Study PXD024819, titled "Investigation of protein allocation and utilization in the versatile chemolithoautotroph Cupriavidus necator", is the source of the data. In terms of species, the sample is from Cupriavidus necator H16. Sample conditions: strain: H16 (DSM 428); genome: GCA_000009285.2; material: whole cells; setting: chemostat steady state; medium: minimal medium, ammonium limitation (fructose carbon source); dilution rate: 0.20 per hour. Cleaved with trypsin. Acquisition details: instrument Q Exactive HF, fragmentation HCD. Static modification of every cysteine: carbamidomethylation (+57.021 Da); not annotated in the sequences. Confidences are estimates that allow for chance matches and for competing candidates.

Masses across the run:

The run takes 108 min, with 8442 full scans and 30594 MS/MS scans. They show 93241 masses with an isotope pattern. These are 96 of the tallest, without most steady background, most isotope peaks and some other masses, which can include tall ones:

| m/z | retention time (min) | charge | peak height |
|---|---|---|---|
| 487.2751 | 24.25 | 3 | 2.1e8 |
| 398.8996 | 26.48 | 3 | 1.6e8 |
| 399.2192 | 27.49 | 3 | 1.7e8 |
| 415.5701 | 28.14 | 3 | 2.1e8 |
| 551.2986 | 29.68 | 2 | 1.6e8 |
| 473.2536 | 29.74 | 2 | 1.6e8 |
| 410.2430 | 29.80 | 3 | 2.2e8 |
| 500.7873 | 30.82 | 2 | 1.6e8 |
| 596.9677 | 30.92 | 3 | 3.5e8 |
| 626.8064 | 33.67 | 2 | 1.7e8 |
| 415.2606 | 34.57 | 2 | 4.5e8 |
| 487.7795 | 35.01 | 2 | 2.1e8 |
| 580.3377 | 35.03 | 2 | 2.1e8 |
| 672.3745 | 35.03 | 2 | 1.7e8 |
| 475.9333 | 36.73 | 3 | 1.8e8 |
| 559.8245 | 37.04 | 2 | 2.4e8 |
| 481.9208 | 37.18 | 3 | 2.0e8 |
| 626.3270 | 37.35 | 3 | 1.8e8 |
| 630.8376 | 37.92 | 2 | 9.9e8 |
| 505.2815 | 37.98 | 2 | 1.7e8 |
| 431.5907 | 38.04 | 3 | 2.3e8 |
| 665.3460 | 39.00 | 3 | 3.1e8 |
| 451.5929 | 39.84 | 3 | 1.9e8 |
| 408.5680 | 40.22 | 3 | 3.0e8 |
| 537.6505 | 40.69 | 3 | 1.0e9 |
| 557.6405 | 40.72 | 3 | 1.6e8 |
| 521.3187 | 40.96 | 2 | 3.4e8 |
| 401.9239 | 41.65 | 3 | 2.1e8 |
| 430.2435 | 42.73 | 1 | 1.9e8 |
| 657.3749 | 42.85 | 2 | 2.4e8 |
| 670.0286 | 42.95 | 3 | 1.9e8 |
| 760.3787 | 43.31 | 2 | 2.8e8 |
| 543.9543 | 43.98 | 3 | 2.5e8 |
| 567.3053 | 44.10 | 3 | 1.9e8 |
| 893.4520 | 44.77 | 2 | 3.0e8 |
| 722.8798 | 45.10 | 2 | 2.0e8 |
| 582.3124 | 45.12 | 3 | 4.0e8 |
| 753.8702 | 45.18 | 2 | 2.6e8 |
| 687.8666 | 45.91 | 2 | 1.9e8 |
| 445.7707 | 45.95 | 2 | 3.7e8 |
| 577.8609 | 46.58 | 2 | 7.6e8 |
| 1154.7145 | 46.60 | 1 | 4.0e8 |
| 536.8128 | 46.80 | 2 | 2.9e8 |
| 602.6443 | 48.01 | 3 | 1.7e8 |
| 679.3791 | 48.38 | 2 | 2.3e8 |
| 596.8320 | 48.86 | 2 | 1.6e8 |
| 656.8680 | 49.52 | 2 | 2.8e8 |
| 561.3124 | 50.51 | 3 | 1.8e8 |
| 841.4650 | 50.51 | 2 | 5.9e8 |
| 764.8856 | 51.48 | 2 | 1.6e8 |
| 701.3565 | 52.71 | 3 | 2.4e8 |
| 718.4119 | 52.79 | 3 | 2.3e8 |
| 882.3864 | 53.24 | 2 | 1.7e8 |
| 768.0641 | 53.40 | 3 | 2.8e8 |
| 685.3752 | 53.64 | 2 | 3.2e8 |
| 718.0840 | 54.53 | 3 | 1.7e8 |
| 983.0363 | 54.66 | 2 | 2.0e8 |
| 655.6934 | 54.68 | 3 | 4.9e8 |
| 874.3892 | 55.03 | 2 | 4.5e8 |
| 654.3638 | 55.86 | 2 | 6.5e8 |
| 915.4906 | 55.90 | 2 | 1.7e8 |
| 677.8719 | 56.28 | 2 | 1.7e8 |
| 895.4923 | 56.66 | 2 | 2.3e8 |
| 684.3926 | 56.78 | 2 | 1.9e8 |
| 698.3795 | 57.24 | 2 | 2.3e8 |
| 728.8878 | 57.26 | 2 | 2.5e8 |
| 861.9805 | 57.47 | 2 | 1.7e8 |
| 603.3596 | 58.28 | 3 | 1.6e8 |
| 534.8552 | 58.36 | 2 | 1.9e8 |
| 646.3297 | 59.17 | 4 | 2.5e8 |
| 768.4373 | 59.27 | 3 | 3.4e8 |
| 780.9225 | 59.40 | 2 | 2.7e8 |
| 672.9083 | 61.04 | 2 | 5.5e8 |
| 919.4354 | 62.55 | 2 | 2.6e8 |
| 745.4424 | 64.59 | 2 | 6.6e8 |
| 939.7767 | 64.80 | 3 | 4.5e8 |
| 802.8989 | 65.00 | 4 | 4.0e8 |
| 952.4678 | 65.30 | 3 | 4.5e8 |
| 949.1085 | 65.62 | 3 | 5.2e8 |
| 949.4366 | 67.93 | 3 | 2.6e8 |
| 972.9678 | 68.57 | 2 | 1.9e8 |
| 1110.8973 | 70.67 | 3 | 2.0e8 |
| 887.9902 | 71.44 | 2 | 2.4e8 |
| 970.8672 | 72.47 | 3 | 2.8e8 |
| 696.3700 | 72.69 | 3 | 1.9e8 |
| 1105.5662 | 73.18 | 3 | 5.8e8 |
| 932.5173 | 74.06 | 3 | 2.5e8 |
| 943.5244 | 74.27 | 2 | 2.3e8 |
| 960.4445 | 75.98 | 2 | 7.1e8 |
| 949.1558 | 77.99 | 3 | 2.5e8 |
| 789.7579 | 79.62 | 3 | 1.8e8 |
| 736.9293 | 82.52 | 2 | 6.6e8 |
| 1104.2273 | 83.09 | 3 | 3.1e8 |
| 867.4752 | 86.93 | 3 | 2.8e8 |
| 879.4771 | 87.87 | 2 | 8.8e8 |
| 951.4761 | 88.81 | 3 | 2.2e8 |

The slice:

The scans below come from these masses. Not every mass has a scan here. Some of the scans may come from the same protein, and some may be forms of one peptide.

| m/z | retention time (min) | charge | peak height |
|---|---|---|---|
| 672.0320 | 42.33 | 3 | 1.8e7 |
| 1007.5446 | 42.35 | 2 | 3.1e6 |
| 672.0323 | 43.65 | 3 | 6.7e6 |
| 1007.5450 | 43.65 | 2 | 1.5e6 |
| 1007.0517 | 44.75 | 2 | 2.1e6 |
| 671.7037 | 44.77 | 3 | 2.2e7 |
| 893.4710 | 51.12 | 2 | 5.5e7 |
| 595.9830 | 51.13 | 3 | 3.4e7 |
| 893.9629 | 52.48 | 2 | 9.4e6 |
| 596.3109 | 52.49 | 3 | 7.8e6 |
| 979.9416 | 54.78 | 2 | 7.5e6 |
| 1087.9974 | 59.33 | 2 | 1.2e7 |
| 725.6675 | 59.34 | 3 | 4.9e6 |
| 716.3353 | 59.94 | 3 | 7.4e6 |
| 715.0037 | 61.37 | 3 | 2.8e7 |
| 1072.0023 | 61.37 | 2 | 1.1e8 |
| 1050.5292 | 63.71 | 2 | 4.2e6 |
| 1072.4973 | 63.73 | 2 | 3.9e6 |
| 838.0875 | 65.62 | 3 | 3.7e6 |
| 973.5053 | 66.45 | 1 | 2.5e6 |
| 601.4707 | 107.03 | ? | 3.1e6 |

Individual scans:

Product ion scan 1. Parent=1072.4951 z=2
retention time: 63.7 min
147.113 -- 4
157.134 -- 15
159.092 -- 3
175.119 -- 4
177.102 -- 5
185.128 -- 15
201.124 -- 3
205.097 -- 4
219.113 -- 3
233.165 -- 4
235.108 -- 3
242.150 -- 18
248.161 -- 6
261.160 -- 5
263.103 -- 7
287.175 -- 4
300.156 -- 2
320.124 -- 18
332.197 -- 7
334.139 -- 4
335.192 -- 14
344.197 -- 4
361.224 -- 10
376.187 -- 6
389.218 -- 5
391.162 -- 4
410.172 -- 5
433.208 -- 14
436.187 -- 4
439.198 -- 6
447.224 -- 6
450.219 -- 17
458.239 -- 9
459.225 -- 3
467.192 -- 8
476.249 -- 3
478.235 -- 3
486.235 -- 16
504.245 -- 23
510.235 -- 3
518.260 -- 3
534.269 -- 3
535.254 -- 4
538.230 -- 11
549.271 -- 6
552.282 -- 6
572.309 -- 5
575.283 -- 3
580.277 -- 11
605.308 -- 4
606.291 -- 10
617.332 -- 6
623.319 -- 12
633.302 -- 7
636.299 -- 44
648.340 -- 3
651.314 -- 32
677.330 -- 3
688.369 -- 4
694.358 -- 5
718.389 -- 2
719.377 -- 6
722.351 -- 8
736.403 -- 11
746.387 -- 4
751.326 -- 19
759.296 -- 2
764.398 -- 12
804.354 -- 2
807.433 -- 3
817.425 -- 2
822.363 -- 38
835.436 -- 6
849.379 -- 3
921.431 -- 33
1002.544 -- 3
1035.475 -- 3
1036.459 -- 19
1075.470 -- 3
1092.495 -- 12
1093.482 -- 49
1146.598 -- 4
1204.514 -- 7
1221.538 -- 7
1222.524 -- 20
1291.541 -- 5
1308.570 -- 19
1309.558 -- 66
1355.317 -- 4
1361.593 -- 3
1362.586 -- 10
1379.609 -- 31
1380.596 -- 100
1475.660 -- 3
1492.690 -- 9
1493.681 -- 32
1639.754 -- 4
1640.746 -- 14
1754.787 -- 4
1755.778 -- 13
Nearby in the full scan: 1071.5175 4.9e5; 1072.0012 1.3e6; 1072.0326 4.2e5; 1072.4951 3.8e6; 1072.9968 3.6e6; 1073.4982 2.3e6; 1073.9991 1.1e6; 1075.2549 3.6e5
Labelled peaks: y1 +K = 147.113 | y2 +T = 248.161 | y3 +S = 335.192 | y4 +D = 450.219 | y5 +W = 636.299 | y6 +D = 751.326 | y7 +A = 822.363 | y8 +V = 921.431 | y9 +N[Deamidated] = 1036.459 | y10 +G = 1093.482 | y11 +E = 1222.524 | y12 +S = 1309.558 | y13 +A = 1380.596 | y14 +I = 1493.681 | y15 +F = 1640.746 | y16 +D = 1755.778 | b2 +AL = 185.128 | b3 +G = 242.150 | b4 +F = 389.218 | b5 +D = 504.245 | b6 +F = 651.314 | b7 +I = 764.398 | b8 +A = 835.436 | y7-H2O = 804.354 | y10-H2O = 1075.470 | y11-H2O = 1204.514 | y12-H2O = 1291.541 | y13-H2O = 1362.586 | y14-H2O = 1475.660 | b5-H2O = 486.235 | b6-H2O = 633.302 | b7-H2O = 746.387 | b8-H2O = 817.425 | a2 = 157.134 | a4 = 361.224 | a5 = 476.249 | a6 = 623.319 | a7 = 736.403 | internal GF-CO = 177.102 | internal GF = 205.097 | internal FI-CO = 233.165 | internal FD-CO = 235.108 | internal FI = 261.160 | internal FD = 263.103 | internal GFD = 320.124 | internal FIA = 332.197 | internal DFI = 376.187 | internal FDF = 410.172 | internal LGFD = 433.208 | internal DFIA = 447.224 | internal GFDF = 467.192 | Imm-W = 159.092
Sequence: ALGFDFIASEGN[Deamidated]VADWDSTK (confidence 98%)

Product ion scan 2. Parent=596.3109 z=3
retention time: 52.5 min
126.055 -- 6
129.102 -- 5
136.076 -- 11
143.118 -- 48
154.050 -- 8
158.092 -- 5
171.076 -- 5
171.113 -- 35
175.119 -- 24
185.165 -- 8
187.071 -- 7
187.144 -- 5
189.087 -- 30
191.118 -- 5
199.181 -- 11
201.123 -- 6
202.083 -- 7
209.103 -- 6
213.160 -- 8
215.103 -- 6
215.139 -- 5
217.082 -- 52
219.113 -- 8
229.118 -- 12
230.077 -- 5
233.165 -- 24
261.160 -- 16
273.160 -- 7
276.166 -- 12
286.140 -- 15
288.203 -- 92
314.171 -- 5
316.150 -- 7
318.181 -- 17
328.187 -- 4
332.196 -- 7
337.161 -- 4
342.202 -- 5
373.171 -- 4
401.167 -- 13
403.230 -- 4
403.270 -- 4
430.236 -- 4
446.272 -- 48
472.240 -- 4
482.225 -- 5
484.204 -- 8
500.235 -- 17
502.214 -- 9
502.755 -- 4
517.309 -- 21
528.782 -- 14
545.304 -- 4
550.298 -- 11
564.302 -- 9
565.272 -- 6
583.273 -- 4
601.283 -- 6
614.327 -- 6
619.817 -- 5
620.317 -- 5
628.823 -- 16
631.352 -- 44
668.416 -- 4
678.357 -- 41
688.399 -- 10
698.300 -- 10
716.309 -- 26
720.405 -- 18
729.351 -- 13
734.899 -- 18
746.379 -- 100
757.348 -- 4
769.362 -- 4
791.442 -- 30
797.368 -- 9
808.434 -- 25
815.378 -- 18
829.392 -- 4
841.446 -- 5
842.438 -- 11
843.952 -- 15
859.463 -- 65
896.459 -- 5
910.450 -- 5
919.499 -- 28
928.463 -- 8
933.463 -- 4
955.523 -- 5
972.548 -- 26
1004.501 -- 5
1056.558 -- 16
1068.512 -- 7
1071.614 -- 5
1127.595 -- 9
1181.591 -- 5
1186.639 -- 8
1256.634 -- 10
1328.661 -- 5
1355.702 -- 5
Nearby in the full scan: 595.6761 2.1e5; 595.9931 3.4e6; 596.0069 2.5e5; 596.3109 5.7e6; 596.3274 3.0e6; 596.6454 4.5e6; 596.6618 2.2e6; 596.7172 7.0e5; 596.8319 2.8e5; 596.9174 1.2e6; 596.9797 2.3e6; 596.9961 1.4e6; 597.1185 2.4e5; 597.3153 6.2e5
Labelled peaks: y1 +R = 175.119 | y2 +T = 276.166 | y4 +GI = 446.272 | y5 +A = 517.309 | y6 +N = 631.352 | y7 +N[Deamidated] = 746.379 | y8 +I = 859.463 | y8²⁺ = 430.236 | y9 +L = 972.548 | y10 +V = 1071.614 | y11 +D = 1186.639 | b2 +SE = 217.082 | b3 +V = 316.150 | b4 +G = 373.171 | b5 +E = 502.214 | b6 +V = 601.283 | b7 +D = 716.309 | b8 +V = 815.378 | b9 +L = 928.463 | y1-NH3 = 158.092 | y6-NH3 = 614.327 | y7-NH3 = 729.351 | y8-H2O = 841.446 | y8-NH3 = 842.438 | y9-NH3 = 955.523 | b5-H2O = 484.204 | b6-H2O = 583.273 | b7-H2O = 698.300 | b8-H2O = 797.368 | b9-H2O = 910.450 | a2 = 189.087 | internal GI-CO = 143.118 | internal GI = 171.113 | internal VL-CO = 185.165 | internal GE = 187.071 | internal IT-CO = 187.144 | internal EV-CO = 201.123 | internal N[Deamidated]N-CO = 202.083 | internal VL = 213.160 | internal VD = 215.103 | internal IT = 215.139 | internal EV = 229.118 | internal N[Deamidated]N = 230.077 | internal EVG = 286.140 | internal VDV = 314.171 | internal DVL = 328.187 | internal LIN[Deamidated] = 342.202 | internal GEVD = 401.167
Sequence: SEVGEVDVLIN[Deamidated]NAGITR (confidence 99%)

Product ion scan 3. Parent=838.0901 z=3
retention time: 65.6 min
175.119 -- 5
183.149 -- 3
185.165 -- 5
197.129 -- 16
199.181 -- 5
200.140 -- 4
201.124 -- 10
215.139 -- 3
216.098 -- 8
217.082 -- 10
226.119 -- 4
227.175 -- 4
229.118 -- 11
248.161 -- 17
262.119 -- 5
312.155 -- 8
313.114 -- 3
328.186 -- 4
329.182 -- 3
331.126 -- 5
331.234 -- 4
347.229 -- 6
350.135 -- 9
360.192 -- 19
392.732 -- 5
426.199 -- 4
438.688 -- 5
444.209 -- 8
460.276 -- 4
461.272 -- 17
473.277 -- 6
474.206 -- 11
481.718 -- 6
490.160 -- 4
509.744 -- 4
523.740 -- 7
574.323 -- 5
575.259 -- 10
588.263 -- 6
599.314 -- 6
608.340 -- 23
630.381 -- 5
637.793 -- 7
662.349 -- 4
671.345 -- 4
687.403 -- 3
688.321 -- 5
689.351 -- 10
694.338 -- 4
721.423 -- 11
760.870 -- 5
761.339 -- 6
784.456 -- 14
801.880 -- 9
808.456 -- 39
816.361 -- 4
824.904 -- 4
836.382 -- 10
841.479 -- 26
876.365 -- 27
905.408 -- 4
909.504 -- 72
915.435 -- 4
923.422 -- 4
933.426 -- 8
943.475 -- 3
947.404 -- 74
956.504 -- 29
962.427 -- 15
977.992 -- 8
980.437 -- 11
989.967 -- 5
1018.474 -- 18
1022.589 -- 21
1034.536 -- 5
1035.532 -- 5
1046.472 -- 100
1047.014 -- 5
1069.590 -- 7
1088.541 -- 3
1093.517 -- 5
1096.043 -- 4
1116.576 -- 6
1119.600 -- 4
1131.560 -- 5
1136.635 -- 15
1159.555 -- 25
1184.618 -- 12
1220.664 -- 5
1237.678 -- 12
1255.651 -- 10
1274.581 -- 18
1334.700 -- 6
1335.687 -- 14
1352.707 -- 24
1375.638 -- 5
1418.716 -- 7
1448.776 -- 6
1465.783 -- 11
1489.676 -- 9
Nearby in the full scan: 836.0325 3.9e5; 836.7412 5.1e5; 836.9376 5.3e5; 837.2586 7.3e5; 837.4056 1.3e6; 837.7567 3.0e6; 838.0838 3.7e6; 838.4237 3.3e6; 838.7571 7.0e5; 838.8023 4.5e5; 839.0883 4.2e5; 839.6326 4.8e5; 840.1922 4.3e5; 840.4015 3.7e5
Labelled peaks: y2 +TK = 248.161 | y3 +V = 347.229 | y4 +N = 461.272 | y5 +F = 608.340 | y6 +L = 721.423 | y7 +S = 808.456 | y8 +T = 909.504 | y9 +L = 1022.589 | y10 +N = 1136.635 | y11 +T = 1237.678 | y12 +D = 1352.707 | y13 +I = 1465.783 | b5 = 575.259 | b6 +W = 761.339 | b7 +D = 876.365 | b7²⁺ = 438.688 | b8 +A = 947.404 | b8²⁺ = 474.206 | b9 +V = 1046.472 | b9²⁺ = 523.740 | b10 +I = 1159.555 | b11 +D = 1274.581 | b11²⁺ = 637.793 | b12 +T = 1375.638 | b12²⁺ = 688.321 | b13 +N = 1489.676 | b14²⁺ +L = 801.880 | y10-NH3 = 1119.600 | y12-H2O = 1334.700 | y12-NH3 = 1335.687 | y13-NH3 = 1448.776 | a9 = 1018.474 | a10 = 1131.560 | internal LT-H2O = 197.129 | internal SL = 201.124 | internal LT = 215.139 | internal TN = 216.098 | internal DT = 217.082 | internal ID = 229.118 | internal FN = 262.119 | internal DTN-H2O = 313.114 | internal VID = 328.186 | internal TNL = 329.182 | internal DTN = 331.126 | internal IDTN = 444.209
Sequence: MTRADWDAVIDTNLTSLFNVTK picked at isotope +1 (confidence 99%)

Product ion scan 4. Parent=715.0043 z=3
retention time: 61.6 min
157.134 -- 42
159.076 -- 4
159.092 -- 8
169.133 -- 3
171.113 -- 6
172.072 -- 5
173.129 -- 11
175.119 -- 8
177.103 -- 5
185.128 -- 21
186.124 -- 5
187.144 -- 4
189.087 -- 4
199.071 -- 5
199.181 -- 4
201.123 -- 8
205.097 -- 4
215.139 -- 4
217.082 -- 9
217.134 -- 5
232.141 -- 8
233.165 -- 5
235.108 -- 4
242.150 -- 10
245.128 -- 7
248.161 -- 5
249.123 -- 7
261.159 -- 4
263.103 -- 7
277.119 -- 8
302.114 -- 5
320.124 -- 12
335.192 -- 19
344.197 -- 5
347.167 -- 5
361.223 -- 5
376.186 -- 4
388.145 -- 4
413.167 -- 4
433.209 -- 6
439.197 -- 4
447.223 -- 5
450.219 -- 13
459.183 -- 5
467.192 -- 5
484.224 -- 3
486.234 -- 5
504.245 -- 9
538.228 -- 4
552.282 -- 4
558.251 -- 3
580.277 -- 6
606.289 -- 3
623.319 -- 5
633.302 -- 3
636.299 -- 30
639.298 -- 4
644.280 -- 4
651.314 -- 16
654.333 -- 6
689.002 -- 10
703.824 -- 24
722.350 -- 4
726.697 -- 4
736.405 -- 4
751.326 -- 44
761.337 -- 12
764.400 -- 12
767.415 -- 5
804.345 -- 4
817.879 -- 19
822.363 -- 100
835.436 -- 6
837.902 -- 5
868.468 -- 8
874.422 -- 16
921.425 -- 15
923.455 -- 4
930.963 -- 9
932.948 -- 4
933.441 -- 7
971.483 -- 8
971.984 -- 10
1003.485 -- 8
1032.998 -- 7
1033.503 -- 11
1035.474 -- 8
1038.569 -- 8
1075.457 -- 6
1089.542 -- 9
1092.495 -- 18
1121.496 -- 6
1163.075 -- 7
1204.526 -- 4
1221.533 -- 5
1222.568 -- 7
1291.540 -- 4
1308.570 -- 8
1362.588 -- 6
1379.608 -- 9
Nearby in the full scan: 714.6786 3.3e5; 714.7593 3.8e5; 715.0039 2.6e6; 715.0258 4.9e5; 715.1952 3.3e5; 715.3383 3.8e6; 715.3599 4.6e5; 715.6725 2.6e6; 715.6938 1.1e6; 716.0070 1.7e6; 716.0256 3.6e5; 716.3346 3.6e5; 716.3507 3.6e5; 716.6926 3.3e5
Against scan 1, the neutral mass is about 0.98 Da lighter. Recurring here: scan 1's b8, y2, y3, y4, y5, y6, y7 and y8. Shifted by that mass: that scan's y9 to 1035.474, y10 to 1092.495, y11 to 1221.533, y12 to 1308.570, y13 to 1379.608.
Labelled peaks: y2 +TK = 248.161 | y3 +S = 335.192 | y4 +D = 450.219 | y5 +W = 636.299 | y6 +D = 751.326 | y7 +A = 822.363 | y8 +V = 921.425 | y9 +N = 1035.474 | y10 +G = 1092.495 | y11 +E = 1221.533 | y12 +S = 1308.570 | y13 +A = 1379.608 | b2 +AL = 185.128 | b3 +G = 242.150 | b5 +FD = 504.245 | b6 +F = 651.314 | b7 +I = 764.400 | b8 +A = 835.436 | b12 = 1222.568 | y7-H2O = 804.345 | y12-NH3 = 1291.540 | y13-NH3 = 1362.588 | b5-H2O = 486.234 | b6-H2O = 633.302 | b10-H2O = 1033.503 | a2 = 157.134 | a6 = 623.319 | a7 = 736.405 | internal AS = 159.076 | internal LG = 171.113 | internal GN = 172.072 | internal GF-CO = 177.103 | internal ST = 189.087 | internal SE-H2O = 199.071 | internal GF = 205.097 | internal SE = 217.082 | internal FI-CO = 233.165 | internal FD-CO = 235.108 | internal FI = 261.159 | internal FD = 263.103 | internal DW = 302.114 | internal GFD = 320.124 | internal DFI = 376.186 | internal SEGN = 388.145 | internal LGFD = 433.209 | internal DFIA = 447.223 | internal GFDF = 467.192
Sequence: ALGFDFIASEGNVADWDSTK (confidence 99%)

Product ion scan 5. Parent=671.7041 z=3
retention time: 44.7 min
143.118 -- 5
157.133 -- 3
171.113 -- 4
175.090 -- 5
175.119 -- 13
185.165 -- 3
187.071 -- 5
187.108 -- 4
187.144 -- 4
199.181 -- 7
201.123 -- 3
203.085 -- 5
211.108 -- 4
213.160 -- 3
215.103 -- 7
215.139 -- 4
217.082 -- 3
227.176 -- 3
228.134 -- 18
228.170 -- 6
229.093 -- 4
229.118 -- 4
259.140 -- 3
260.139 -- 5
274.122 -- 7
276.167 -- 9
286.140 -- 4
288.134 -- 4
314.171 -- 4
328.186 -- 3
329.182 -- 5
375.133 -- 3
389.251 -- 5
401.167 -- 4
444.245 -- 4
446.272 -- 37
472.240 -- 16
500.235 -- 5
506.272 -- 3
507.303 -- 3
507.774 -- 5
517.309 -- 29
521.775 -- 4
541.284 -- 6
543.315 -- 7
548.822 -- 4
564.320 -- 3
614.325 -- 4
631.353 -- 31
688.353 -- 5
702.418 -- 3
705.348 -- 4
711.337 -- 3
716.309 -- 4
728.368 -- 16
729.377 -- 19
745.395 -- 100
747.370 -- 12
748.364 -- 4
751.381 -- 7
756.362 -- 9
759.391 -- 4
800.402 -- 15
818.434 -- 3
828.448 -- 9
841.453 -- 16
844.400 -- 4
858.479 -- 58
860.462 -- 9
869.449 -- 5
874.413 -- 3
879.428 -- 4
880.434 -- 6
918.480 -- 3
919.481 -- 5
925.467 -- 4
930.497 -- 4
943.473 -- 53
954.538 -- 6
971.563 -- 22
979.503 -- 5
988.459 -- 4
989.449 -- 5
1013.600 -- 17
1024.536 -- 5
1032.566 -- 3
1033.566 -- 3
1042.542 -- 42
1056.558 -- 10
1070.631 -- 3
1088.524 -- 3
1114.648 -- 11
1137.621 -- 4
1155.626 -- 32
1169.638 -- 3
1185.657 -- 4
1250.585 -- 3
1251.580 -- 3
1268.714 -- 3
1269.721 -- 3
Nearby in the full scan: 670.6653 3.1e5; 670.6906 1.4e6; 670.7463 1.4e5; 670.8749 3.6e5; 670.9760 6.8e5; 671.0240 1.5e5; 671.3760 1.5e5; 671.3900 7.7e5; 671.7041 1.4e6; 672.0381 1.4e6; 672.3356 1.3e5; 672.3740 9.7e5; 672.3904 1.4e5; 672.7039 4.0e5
Relative to scan 2, this peptide measures about 226.18 Da heavier. The peaks in common include scan 2's y1, y2, y4, y5 and y6.
Labelled peaks: y1 +R = 175.119 | y2 +T = 276.167 | y3 +I = 389.251 | y4 +G = 446.272 | y5 +A = 517.309 | y6 +N = 631.353 | y7 +N = 745.395 | y8 +I = 858.479 | y9 +L = 971.563 | y10 +V = 1070.631 | y11 +D = 1185.657 | b2 +VK = 228.170 | b4 +SE = 444.245 | b5 +V = 543.315 | b7 +GE = 729.377 | b8 +V = 828.448 | b9 +D = 943.473 | b9²⁺ = 472.240 | b10 +V = 1042.542 | b10²⁺ = 521.775 | b11 +L = 1155.626 | b12 +I = 1268.714 | y2-NH3 = 259.140 | y6-NH3 = 614.325 | y7-NH3 = 728.368 | y8-NH3 = 841.453 | y9-NH3 = 954.538 | b9-H2O = 925.467 | b10-H2O = 1024.536 | b11-H2O = 1137.621 | b17-H2O²⁺ = 860.462 | internal GI-CO = 143.118 | internal GI = 171.113 | internal VL-CO = 185.165 | internal GE = 187.071 | internal VD-CO = 187.108 | internal IT-CO = 187.144 | internal LI-CO = 199.181 | internal EV-CO = 201.123 | internal EV-H2O = 211.108 | internal VL = 213.160 | internal VD = 215.103 | internal IT = 215.139 | internal SE = 217.082 | internal LI = 227.176 | internal IN = 228.134 | internal NN = 229.093 | internal EV = 229.118 | internal EVG = 286.140 | internal VDV = 314.171 | internal DVL = 328.186 | internal GEVD = 401.167 | b12 M+1 = 1269.721
Sequence: VKSEVGEVDVLINNAGITR (confidence 99%)
Apparently also in the isolation window: MAALCDVYVNDAFGTAHR/3 at m/z 670.98, with b2 = 203.085 | b3 = 274.122 | y5 = 541.284 | y6 = 688.353 | y7 = 759.391 | y8 = 874.413 | y9 = 988.459 | y11 = 1250.585

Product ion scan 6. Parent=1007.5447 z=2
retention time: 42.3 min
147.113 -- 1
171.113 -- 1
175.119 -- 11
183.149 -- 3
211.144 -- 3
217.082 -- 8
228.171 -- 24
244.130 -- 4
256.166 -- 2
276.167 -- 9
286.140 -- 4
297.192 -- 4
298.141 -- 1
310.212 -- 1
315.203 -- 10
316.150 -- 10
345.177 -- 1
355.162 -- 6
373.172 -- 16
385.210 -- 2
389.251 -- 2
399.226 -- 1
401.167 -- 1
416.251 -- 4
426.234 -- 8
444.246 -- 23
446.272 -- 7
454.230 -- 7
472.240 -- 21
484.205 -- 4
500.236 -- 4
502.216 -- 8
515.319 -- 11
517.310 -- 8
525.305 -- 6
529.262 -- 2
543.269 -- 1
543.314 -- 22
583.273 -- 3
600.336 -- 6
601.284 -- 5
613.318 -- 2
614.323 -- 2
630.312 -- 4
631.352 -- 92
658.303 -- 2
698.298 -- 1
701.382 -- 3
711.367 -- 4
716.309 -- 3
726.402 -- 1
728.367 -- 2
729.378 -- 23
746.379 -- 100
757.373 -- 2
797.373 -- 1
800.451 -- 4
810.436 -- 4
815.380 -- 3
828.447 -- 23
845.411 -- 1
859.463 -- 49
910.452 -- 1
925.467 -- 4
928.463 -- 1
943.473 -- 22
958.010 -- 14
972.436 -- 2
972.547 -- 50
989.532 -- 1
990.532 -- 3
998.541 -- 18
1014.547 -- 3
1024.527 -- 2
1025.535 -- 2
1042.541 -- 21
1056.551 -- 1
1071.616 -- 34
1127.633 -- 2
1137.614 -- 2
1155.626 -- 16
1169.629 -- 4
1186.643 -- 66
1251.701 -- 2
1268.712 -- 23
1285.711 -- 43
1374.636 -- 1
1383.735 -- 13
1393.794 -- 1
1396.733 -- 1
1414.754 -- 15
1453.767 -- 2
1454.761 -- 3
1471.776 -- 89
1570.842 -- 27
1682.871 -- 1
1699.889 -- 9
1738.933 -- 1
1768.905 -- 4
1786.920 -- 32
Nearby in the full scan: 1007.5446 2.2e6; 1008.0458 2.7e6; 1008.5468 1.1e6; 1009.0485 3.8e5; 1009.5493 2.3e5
Relative to scan 5, the neutral mass is about 0.98 Da heavier. Recurring here: that scan's b11, b12, y1, y2, y3, y4, y5 and y6. Shifted by that mass: that scan's y7 to 746.379, y8 to 859.463, y9 to 972.547, y10 to 1071.616, y11 to 1186.643.
Labelled peaks: y1 +R = 175.119 | y2 +T = 276.167 | y3 +I = 389.251 | y4 +G = 446.272 | y5 +A = 517.310 | y6 +N = 631.352 | y7 +N[Deamidated] = 746.379 | y8 +I = 859.463 | y9 +L = 972.547 | y10 +V = 1071.616 | y11 +D = 1186.643 | y12 +V = 1285.711 | y13 +E = 1414.754 | y14 +G = 1471.776 | y15 +V = 1570.842 | y16 +E = 1699.889 | y17 +S = 1786.920 | y18²⁺ +K = 958.010 | b2 +VK = 228.171 | b3 +S = 315.203 | b4 +E = 444.246 | b5 +V = 543.314 | b6 +G = 600.336 | b7 +E = 729.378 | b8 +V = 828.447 | b9 +D = 943.473 | b9²⁺ = 472.240 | b10 +V = 1042.541 | b11 +L = 1155.626 | b12 +I = 1268.712 | b13 +N[Deamidated] = 1383.735 | b17 = 1738.933 | y6-NH3 = 614.323 | y7-H2O = 728.367 | y13-H2O = 1396.733 | y14-H2O = 1453.767 | y14-NH3 = 1454.761 | y16-NH3 = 1682.871 | y17-H2O = 1768.905 | b2-NH3 = 211.144 | b3-H2O = 297.192 | b4-H2O = 426.234 | b5-H2O = 525.305 | b7-H2O = 711.367 | b8-H2O = 810.436 | b9-H2O = 925.467 | b10-H2O = 1024.527 | b11-H2O = 1137.614 | a4 = 416.251 | a5 = 515.319 | a7 = 701.382 | a8 = 800.451 | a10 = 1014.547 | a11 = 1127.633 | precursor-H2O²⁺ = 998.541 | internal GI = 171.113 | internal SE = 217.082 | internal EVG = 286.140 | internal SEV-H2O = 298.141 | internal SEV = 316.150 | internal KSE = 345.177 | internal SEVG = 373.172 | internal VGEV = 385.210 | internal GEVD = 401.167 | b10-H2O M+1 = 1025.535
Sequence: VKSEVGEVDVLIN[Deamidated]NAGITR (confidence 99%)

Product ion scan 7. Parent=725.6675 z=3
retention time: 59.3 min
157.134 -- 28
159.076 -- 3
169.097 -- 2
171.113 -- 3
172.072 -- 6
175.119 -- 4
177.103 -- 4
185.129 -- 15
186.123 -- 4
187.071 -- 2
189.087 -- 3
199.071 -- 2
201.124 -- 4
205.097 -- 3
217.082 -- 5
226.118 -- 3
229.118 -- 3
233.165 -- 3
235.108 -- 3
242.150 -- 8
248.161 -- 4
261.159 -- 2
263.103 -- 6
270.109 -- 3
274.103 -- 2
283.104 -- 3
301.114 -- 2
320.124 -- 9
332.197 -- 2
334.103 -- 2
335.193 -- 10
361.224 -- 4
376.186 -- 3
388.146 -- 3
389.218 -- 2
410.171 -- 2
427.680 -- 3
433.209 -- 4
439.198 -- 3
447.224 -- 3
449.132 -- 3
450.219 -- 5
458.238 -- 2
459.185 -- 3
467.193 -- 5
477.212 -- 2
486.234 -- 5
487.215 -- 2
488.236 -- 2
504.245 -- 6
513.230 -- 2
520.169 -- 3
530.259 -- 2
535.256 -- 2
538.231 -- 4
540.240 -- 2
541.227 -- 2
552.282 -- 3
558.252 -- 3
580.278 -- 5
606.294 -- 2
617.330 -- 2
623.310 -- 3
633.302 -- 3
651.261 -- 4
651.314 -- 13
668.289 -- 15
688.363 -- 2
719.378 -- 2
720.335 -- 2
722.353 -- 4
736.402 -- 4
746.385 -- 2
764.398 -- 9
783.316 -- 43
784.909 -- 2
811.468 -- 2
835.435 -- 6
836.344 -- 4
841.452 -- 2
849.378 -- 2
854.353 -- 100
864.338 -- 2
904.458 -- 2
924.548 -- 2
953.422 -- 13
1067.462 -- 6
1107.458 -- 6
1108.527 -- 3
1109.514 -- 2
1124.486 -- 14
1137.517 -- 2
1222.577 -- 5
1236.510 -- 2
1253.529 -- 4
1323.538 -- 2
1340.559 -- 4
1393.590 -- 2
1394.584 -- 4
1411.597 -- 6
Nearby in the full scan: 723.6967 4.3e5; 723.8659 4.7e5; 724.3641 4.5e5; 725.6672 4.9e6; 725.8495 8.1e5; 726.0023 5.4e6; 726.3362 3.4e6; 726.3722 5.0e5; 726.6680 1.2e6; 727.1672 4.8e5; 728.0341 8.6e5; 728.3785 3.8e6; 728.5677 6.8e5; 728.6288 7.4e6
Compared with scan 4, this peptide measures about 31.99 Da heavier. Shared peaks include that scan's b5, b6, b7, b8, b12, y2, y3 and y4. Shifted by that mass: scan 4's y5 to 668.289, y6 to 783.316, y7 to 854.353, y8 to 953.422, y9 to 1067.462.
Labelled peaks: y2 +TK = 248.161 | y3 +S = 335.193 | y4 +D = 450.219 | y5 +W[Dioxidation] = 668.289 | y6 +D = 783.316 | y7 +A = 854.353 | y7²⁺ = 427.680 | y8 +V = 953.422 | y8²⁺ = 477.212 | y9 +N = 1067.462 | y10 +G = 1124.486 | y11 +E = 1253.529 | y12 +S = 1340.559 | y13 +A = 1411.597 | b2 +AL = 185.129 | b3 +G = 242.150 | b4 +F = 389.218 | b5 +D = 504.245 | b6 +F = 651.314 | b7 +I = 764.398 | b8 +A = 835.435 | b11 +SEG = 1108.527 | b12 +N = 1222.577 | y5-NH3 = 651.261 | y7-H2O = 836.344 | y10-NH3 = 1107.458 | y11-NH3 = 1236.510 | y12-NH3 = 1323.538 | y13-H2O = 1393.590 | b5-H2O = 486.234 | b6-H2O = 633.302 | b7-H2O = 746.385 | b9-H2O = 904.458 | a2 = 157.134 | a4 = 361.224 | a7 = 736.402 | internal AS = 159.076 | internal LG = 171.113 | internal GN = 172.072 | internal GF-CO = 177.103 | internal EG = 187.071 | internal ST = 189.087 | internal SE-H2O = 199.071 | internal GF = 205.097 | internal SE = 217.082 | internal FI-CO = 233.165 | internal FD-CO = 235.108 | internal FI = 261.159 | internal FD = 263.103 | internal SEG = 274.103 | internal EGN-H2O = 283.104 | internal EGN = 301.114 | internal GFD = 320.124 | internal FIA = 332.197 | internal DW[Dioxidation] = 334.103 | internal DFI = 376.186 | internal SEGN = 388.146 | internal FDF = 410.171 | internal LGFD = 433.209 | internal DFIA = 447.224 | internal DW[Dioxidation]D = 449.132 | internal GFDF = 467.193 | internal ADW[Dioxidation]D = 520.169
Sequence: ALGFDFIASEGNVADW[Dioxidation]DSTK (confidence 90%)

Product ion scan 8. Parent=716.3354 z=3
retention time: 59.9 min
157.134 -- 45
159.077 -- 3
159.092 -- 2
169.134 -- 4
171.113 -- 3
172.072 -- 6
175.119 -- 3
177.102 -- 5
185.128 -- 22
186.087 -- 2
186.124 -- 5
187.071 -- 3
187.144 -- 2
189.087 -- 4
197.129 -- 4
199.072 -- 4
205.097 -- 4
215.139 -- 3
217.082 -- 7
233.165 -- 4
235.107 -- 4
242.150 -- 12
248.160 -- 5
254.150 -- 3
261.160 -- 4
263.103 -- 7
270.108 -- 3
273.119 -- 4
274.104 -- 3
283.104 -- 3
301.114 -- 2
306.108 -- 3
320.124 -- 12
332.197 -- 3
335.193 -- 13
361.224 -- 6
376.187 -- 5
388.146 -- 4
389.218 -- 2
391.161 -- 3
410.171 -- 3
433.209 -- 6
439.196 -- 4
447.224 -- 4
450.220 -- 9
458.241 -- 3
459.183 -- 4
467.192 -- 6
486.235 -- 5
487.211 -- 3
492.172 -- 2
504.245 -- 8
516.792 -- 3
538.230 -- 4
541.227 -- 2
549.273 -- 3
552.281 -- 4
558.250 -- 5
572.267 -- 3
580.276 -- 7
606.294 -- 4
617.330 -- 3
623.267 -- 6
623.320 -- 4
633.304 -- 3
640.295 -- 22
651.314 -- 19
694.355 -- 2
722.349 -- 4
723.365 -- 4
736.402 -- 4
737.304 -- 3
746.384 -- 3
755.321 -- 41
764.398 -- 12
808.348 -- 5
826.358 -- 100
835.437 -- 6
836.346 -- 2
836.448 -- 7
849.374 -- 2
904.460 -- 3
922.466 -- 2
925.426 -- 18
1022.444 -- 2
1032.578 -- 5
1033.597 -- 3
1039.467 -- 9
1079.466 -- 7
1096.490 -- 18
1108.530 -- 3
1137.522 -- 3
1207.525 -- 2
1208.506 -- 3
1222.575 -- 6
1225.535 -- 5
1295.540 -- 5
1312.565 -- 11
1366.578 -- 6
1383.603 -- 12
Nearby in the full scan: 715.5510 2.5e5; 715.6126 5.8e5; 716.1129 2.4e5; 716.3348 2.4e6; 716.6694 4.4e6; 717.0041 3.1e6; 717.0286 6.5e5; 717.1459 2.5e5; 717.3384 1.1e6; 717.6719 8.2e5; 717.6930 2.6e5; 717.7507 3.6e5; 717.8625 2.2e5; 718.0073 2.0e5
Against scan 4, this peptide measures about 3.99 Da heavier. Shared peaks include that scan's b5, b6, b7, b8, b12, y2, y3 and y4. Shifted by that mass: scan 4's y5 to 640.295, y6 to 755.321, y7 to 826.358, y8 to 925.426, y9 to 1039.467.
Labelled peaks: y2 +TK = 248.160 | y3 +S = 335.193 | y4 +D = 450.220 | y5 +W[Trp->Kynurenin] = 640.295 | y6 +D = 755.321 | y7 +A = 826.358 | y8 +V = 925.426 | y9 +N = 1039.467 | y10 +G = 1096.490 | y11 +E = 1225.535 | y12 +S = 1312.565 | y13 +A = 1383.603 | b2 +AL = 185.128 | b3 +G = 242.150 | b4 +F = 389.218 | b5 +D = 504.245 | b6 +F = 651.314 | b7 +I = 764.398 | b8 +A = 835.437 | b9 +S = 922.466 | b11 +EG = 1108.530 | b12 +N = 1222.575 | y5-NH3 = 623.267 | y6-H2O = 737.304 | y7-H2O = 808.348 | y9-NH3 = 1022.444 | y10-NH3 = 1079.466 | y11-H2O = 1207.525 | y11-NH3 = 1208.506 | y12-NH3 = 1295.540 | y13-NH3 = 1366.578 | b5-H2O = 486.235 | b6-H2O = 633.304 | b7-H2O = 746.384 | b9-H2O = 904.460 | a2 = 157.134 | a4 = 361.224 | a6 = 623.320 | a7 = 736.402 | internal AS = 159.077 | internal LG = 171.113 | internal GN = 172.072 | internal GF-CO = 177.102 | internal EG = 187.071 | internal ST = 189.087 | internal SE-H2O = 199.072 | internal GF = 205.097 | internal SE = 217.082 | internal FI-CO = 233.165 | internal FD-CO = 235.107 | internal FI = 261.160 | internal FD = 263.103 | internal SEG = 274.104 | internal EGN-H2O = 283.104 | internal EGN = 301.114 | internal DW[Trp->Kynurenin] = 306.108 | internal GFD = 320.124 | internal FIA = 332.197 | internal DFI = 376.187 | internal SEGN = 388.146 | internal FDF = 410.171 | internal LGFD = 433.209 | internal DFIA = 447.224 | internal GFDF = 467.192 | internal ADW[Trp->Kynurenin]D = 492.172
Sequence: ALGFDFIASEGNVADW[Trp->Kynurenin]DSTK (confidence 90%)

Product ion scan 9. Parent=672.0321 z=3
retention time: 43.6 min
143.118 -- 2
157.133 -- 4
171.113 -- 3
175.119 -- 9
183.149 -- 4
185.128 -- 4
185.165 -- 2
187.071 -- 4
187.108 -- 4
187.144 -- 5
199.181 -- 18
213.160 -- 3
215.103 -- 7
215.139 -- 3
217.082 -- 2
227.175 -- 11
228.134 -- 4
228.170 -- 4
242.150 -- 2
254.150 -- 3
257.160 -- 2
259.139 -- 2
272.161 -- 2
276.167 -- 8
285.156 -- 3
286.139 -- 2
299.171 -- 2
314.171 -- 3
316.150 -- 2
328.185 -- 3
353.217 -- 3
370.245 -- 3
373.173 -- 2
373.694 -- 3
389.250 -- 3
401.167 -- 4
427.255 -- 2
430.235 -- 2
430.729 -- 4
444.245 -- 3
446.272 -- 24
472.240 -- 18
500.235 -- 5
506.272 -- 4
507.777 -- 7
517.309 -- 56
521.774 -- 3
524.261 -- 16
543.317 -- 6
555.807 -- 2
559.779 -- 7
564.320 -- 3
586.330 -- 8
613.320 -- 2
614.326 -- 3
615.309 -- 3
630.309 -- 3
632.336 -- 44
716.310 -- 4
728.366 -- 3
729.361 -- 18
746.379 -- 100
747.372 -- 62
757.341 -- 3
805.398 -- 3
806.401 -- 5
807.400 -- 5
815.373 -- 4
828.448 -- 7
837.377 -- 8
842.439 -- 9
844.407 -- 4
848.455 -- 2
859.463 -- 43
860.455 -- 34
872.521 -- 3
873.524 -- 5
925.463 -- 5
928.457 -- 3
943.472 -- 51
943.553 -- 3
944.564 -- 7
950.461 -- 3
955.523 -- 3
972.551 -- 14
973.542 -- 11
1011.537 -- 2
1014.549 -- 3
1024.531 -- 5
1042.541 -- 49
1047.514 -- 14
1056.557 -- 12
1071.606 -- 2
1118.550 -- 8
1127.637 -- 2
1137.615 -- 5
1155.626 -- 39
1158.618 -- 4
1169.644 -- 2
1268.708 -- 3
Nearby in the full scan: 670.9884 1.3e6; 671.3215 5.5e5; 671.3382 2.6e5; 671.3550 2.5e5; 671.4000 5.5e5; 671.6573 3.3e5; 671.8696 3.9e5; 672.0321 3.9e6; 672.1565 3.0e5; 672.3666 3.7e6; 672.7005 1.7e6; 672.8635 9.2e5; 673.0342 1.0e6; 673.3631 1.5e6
Same neutral mass as scan 6, at another charge. A modification may sit on another residue here, which would move the fragments between the two sites. Recurring here: that scan's y2, y3, y4, y5, y7, y8, y9 and y10.
Labelled peaks: y1 +R = 175.119 | y2 +T = 276.167 | y3 +I = 389.250 | y4 +G = 446.272 | y5 +A = 517.309 | y6 +N[Deamidated] = 632.336 | y7 +N = 746.379 | y7²⁺ = 373.694 | y8 +I = 859.463 | y8²⁺ = 430.235 | y9 +L = 972.551 | y10 +V = 1071.606 | b2 +VK = 228.170 | b4 +SE = 444.245 | b5 +V = 543.317 | b5²⁺ = 272.161 | b8 +GEV = 828.448 | b9 +D = 943.472 | b9²⁺ = 472.240 | b10 +V = 1042.541 | b10²⁺ = 521.774 | b11 +L = 1155.626 | b12 +I = 1268.708 | y2-NH3 = 259.139 | y6-H2O = 614.326 | y6-NH3 = 615.309 | y7-H2O = 728.366 | y8-NH3 = 842.439 | y9-NH3 = 955.523 | b9-H2O = 925.463 | b10-H2O = 1024.531 | b11-H2O = 1137.615 | a10 = 1014.549 | a11 = 1127.637 | internal GI-CO = 143.118 | internal GI = 171.113 | internal VL-CO = 185.165 | internal GE = 187.071 | internal VD-CO = 187.108 | internal IT-CO = 187.144 | internal LI-CO = 199.181 | internal VL = 213.160 | internal VD = 215.103 | internal IT = 215.139 | internal SE = 217.082 | internal LI = 227.175 | internal IN = 228.134 | internal AGI = 242.150 | internal EVG = 286.139 | internal VDV = 314.171 | internal SEV = 316.150 | internal DVL = 328.185 | internal SEVG = 373.173 | internal GEVD = 401.167 | internal VDVL = 427.255
Sequence: VKSEVGEVDVLINN[Deamidated]AGITR (confidence 99%)

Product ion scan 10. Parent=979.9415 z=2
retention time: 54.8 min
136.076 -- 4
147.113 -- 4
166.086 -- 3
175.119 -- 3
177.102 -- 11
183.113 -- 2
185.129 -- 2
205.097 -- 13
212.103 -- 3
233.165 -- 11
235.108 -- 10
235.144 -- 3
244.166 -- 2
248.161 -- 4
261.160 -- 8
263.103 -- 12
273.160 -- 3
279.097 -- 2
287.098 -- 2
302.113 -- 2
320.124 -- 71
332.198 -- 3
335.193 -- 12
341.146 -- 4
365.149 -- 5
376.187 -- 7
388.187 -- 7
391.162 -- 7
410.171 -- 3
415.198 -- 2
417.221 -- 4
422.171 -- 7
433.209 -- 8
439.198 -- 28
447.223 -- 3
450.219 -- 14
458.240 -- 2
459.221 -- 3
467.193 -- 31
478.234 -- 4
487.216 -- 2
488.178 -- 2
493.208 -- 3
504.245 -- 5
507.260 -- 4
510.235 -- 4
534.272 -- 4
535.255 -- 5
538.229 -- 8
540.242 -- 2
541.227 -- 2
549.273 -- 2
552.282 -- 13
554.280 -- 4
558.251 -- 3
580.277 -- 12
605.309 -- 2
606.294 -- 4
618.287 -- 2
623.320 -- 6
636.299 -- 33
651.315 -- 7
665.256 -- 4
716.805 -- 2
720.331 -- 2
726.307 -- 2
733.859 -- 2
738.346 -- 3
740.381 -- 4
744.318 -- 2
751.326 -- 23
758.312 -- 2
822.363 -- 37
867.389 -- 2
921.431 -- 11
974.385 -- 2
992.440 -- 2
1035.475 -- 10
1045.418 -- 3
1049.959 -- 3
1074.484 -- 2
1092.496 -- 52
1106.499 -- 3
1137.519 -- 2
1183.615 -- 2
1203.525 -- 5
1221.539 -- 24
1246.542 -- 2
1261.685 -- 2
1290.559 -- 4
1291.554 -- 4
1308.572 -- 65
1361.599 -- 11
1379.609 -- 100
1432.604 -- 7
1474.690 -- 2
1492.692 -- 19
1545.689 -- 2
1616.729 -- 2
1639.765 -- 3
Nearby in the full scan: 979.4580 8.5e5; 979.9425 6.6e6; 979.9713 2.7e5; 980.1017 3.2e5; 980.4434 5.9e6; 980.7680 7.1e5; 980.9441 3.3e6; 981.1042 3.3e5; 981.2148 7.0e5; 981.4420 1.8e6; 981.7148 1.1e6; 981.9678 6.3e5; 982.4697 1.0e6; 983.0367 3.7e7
Relative to scan 4, this peptide measures about 184.12 Da lighter. Recurring here: that scan's y6, y7, y8, y9, y10, y11, y12 and y13. Moved by the same mass: that scan's b5 to 320.124 (b3 here), b6 to 467.193 (b4 here), b7 to 580.277 (b5 here), b8 to 651.315 (b6 here).
Labelled peaks: y1 +K = 147.113 | y2 +T = 248.161 | y3 +S = 335.193 | y4 +D = 450.219 | y5 +W = 636.299 | y6 +D = 751.326 | y7 +A = 822.363 | y8 +V = 921.431 | y9 +N = 1035.475 | y10 +G = 1092.496 | y11 +E = 1221.539 | y12 +S = 1308.572 | y13 +A = 1379.609 | y14 +I = 1492.692 | y15 +F = 1639.765 | b2 +GF = 205.097 | b3 +D = 320.124 | b4 +F = 467.193 | b5 +I = 580.277 | b6 +A = 651.315 | b7 +S = 738.346 | b8 +E = 867.389 | b11 +GNV = 1137.519 | y5-H2O = 618.287 | y10-H2O = 1074.484 | y11-H2O = 1203.525 | y12-H2O = 1290.559 | y12-NH3 = 1291.554 | y13-H2O = 1361.599 | y14-H2O = 1474.690 | b3-H2O = 302.113 | b7-H2O = 720.331 | a2 = 177.102 | a4 = 439.198 | a5 = 552.282 | a6 = 623.320 | internal IA = 185.129 | internal FI-CO = 233.165 | internal FD-CO = 235.108 | internal FI = 261.160 | internal FD = 263.103 | internal FIA = 332.198 | internal DFI = 376.187 | internal FDF = 410.171 | internal DFIA = 447.223 | internal ADWD = 488.178
Sequence: GFDFIASEGNVADWDSTK (confidence 99%)

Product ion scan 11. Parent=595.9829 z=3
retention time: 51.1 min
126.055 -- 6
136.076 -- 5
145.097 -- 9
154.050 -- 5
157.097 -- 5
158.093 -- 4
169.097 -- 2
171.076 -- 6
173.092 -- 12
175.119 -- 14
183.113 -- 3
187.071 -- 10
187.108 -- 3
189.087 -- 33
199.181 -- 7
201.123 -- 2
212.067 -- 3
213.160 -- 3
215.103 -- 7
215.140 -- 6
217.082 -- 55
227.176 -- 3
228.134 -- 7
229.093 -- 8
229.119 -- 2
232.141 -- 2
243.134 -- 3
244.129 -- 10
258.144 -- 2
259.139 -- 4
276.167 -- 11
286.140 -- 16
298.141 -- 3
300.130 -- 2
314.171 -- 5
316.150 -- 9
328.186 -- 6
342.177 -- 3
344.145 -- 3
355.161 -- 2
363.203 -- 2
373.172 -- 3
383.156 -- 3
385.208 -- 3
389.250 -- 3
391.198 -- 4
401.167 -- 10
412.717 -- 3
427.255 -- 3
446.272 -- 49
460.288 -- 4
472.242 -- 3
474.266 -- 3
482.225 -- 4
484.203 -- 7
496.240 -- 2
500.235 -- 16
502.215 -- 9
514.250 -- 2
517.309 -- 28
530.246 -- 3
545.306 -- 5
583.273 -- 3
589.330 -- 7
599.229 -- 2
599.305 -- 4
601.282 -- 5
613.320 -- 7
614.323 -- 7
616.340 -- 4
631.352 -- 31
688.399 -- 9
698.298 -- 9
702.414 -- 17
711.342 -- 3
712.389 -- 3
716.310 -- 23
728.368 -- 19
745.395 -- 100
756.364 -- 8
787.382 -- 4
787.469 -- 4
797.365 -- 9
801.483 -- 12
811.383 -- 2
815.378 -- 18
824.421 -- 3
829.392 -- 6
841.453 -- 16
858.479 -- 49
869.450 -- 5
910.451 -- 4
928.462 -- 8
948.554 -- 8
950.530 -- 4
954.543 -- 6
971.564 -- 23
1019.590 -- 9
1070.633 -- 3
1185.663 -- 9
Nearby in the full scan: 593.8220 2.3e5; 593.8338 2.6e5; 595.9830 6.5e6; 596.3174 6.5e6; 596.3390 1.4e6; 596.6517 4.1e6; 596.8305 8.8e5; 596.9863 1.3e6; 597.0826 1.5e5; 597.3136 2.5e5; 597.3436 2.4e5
Against scan 2, the neutral mass is about 0.98 Da lighter. The peaks in common include that scan's b7, b8, b9, y1, y2, y4, y5 and y6. Shifted by that mass: that scan's y7 to 745.395, y8 to 858.479, y9 to 971.564, y10 to 1070.633, y11 to 1185.663.
Labelled peaks: y1 +R = 175.119 | y2 +T = 276.167 | y3 +I = 389.250 | y4 +G = 446.272 | y5 +A = 517.309 | y6 +N = 631.352 | y7 +N = 745.395 | y8 +I = 858.479 | y9 +L = 971.564 | y10 +V = 1070.633 | y11 +D = 1185.663 | b2 +SE = 217.082 | b3 +V = 316.150 | b4 +G = 373.172 | b5 +E = 502.215 | b6 +V = 601.282 | b7 +D = 716.310 | b8 +V = 815.378 | b9 +L = 928.462 | y1-NH3 = 158.093 | y2-NH3 = 259.139 | y6-NH3 = 614.323 | y7-NH3 = 728.368 | y8-NH3 = 841.453 | y9-NH3 = 954.543 | b3-H2O = 298.141 | b4-H2O = 355.161 | b5-H2O = 484.203 | b6-H2O = 583.273 | b7-H2O = 698.298 | b8-H2O = 797.365 | b9-H2O = 910.451 | a2 = 189.087 | a8 = 787.382 | internal VG = 157.097 | internal GE = 187.071 | internal VD-CO = 187.108 | internal LI-CO = 199.181 | internal EV-CO = 201.123 | internal VL = 213.160 | internal VD = 215.103 | internal IT = 215.140 | internal LI = 227.176 | internal IN = 228.134 | internal NN = 229.093 | internal EV = 229.119 | internal EVG = 286.140 | internal NNA = 300.130 | internal VDV = 314.171 | internal DVL = 328.186 | internal INN = 342.177 | internal EVD = 344.145 | internal VGEV = 385.208 | internal GEVD = 401.167 | internal VDVL = 427.255
Sequence: SEVGEVDVLINNAGITR (confidence 99%)
Apparently also in the isolation window: TAAFVLELTAR/2 at m/z 596.34, with b2 = 173.092 | b3 = 244.129 | b4 = 391.198 | y4 = 460.288 | y5 = 589.330 | y6 = 702.414 | y7 = 801.483 | y8 = 948.554 | y9 = 1019.590

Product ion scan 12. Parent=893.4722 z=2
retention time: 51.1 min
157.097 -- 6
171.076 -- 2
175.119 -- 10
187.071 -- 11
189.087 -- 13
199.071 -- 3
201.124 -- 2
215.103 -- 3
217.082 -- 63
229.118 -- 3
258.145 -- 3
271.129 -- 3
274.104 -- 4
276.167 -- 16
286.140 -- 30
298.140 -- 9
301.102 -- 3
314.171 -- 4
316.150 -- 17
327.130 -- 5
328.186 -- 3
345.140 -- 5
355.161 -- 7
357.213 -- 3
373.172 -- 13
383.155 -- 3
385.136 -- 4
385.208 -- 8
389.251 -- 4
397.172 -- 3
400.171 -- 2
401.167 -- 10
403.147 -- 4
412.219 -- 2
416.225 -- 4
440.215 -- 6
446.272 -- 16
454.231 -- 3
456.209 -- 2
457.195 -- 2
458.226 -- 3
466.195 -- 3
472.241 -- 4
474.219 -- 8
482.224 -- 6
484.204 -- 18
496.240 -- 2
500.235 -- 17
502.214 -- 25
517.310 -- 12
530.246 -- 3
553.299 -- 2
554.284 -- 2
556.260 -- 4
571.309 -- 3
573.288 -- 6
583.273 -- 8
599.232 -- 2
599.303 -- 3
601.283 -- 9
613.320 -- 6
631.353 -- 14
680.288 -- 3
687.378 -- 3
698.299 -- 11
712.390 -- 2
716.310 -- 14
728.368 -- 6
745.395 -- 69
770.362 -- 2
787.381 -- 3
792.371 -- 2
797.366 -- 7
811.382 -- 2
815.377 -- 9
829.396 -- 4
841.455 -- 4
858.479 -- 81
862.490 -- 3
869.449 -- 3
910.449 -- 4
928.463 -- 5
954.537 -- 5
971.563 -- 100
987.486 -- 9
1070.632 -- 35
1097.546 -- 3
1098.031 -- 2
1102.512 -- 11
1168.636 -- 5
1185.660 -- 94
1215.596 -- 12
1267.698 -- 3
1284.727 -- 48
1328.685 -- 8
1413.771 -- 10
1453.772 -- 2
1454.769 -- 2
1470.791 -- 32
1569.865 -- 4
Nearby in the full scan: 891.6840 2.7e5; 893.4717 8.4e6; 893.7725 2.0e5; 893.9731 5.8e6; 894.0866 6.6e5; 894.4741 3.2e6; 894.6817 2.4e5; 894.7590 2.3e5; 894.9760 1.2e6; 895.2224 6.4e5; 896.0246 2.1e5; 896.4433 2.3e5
The same neutral mass as scan 11, at another charge and at about the same time. The peaks in common include scan 11's y4, y5, y6, y7, y8, y9, y10 and y11.
Labelled peaks: y1 +R = 175.119 | y2 +T = 276.167 | y3 +I = 389.251 | y4 +G = 446.272 | y5 +A = 517.310 | y6 +N = 631.353 | y7 +N = 745.395 | y8 +I = 858.479 | y9 +L = 971.563 | y10 +V = 1070.632 | y11 +D = 1185.660 | y12 +V = 1284.727 | y13 +E = 1413.771 | y14 +G = 1470.791 | y15 +V = 1569.865 | b2 +SE = 217.082 | b3 +V = 316.150 | b4 +G = 373.172 | b5 +E = 502.214 | b6 +V = 601.283 | b7 +D = 716.310 | b8 +V = 815.377 | b9 +L = 928.463 | y7-NH3 = 728.368 | y8-NH3 = 841.455 | y9-NH3 = 954.537 | y11-NH3 = 1168.636 | y12-NH3 = 1267.698 | y14-NH3 = 1453.772 | b2-H2O = 199.071 | b3-H2O = 298.140 | b4-H2O = 355.161 | b5-H2O = 484.204 | b6-H2O = 583.273 | b7-H2O = 698.299 | b8-H2O = 797.366 | b9-H2O = 910.449 | a2 = 189.087 | a5 = 474.219 | a6 = 573.288 | a8 = 787.381 | internal VG = 157.097 | internal GE = 187.071 | internal EV-CO = 201.124 | internal VD = 215.103 | internal EV = 229.118 | internal EVG = 286.140 | internal VDV = 314.171 | internal DVL = 328.186 | internal VGEV = 385.208 | internal GEVD = 401.167 | y14-NH3 M+1 = 1454.769
Sequence: SEVGEVDVLINNAGITR (confidence 99%)

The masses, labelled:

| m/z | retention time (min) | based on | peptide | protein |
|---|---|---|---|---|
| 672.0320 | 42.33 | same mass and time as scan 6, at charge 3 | VKSEVGEVDVLIN[Deamidated]NAGITR | phaB |
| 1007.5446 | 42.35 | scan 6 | VKSEVGEVDVLIN[Deamidated]NAGITR | phaB |
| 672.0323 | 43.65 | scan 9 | VKSEVGEVDVLINN[Deamidated]AGITR | phaB |
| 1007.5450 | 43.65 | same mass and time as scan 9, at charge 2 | VKSEVGEVDVLINN[Deamidated]AGITR | phaB |
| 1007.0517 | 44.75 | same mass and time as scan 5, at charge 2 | VKSEVGEVDVLINNAGITR | phaB |
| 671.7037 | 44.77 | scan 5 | VKSEVGEVDVLINNAGITR | phaB |
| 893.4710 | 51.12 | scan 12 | SEVGEVDVLINNAGITR | phaB |
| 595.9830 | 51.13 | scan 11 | SEVGEVDVLINNAGITR | phaB |
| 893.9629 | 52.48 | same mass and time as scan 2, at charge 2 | SEVGEVDVLIN[Deamidated]NAGITR | phaB |
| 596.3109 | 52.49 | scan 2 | SEVGEVDVLIN[Deamidated]NAGITR | phaB |
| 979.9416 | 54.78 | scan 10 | GFDFIASEGNVADWDSTK | phaB |
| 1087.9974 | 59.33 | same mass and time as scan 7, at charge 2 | ALGFDFIASEGNVADW[Dioxidation]DSTK | phaB |
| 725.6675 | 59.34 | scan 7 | ALGFDFIASEGNVADW[Dioxidation]DSTK | phaB |
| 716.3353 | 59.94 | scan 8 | ALGFDFIASEGNVADW[Trp->Kynurenin]DSTK | phaB |
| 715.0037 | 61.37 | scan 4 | ALGFDFIASEGNVADWDSTK | phaB |
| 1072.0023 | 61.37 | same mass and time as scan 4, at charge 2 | ALGFDFIASEGNVADWDSTK | phaB |
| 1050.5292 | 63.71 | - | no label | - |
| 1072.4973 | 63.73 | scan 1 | ALGFDFIASEGN[Deamidated]VADWDSTK | phaB |
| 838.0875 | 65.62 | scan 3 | MTRADWDAVIDTNLTSLFNVTK picked at isotope +1 | phaB |
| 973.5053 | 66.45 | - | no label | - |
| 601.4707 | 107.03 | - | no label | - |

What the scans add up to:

- Scans 1, 2, 3, 4, 5, 6, 7, 8, 9, 10, 11 and 12: 5 peptides of Acetoacetyl-CoA reductase (phaB, P14697). These scans cover residues 50-69, 75-93 and 100-121 of its 246 residues.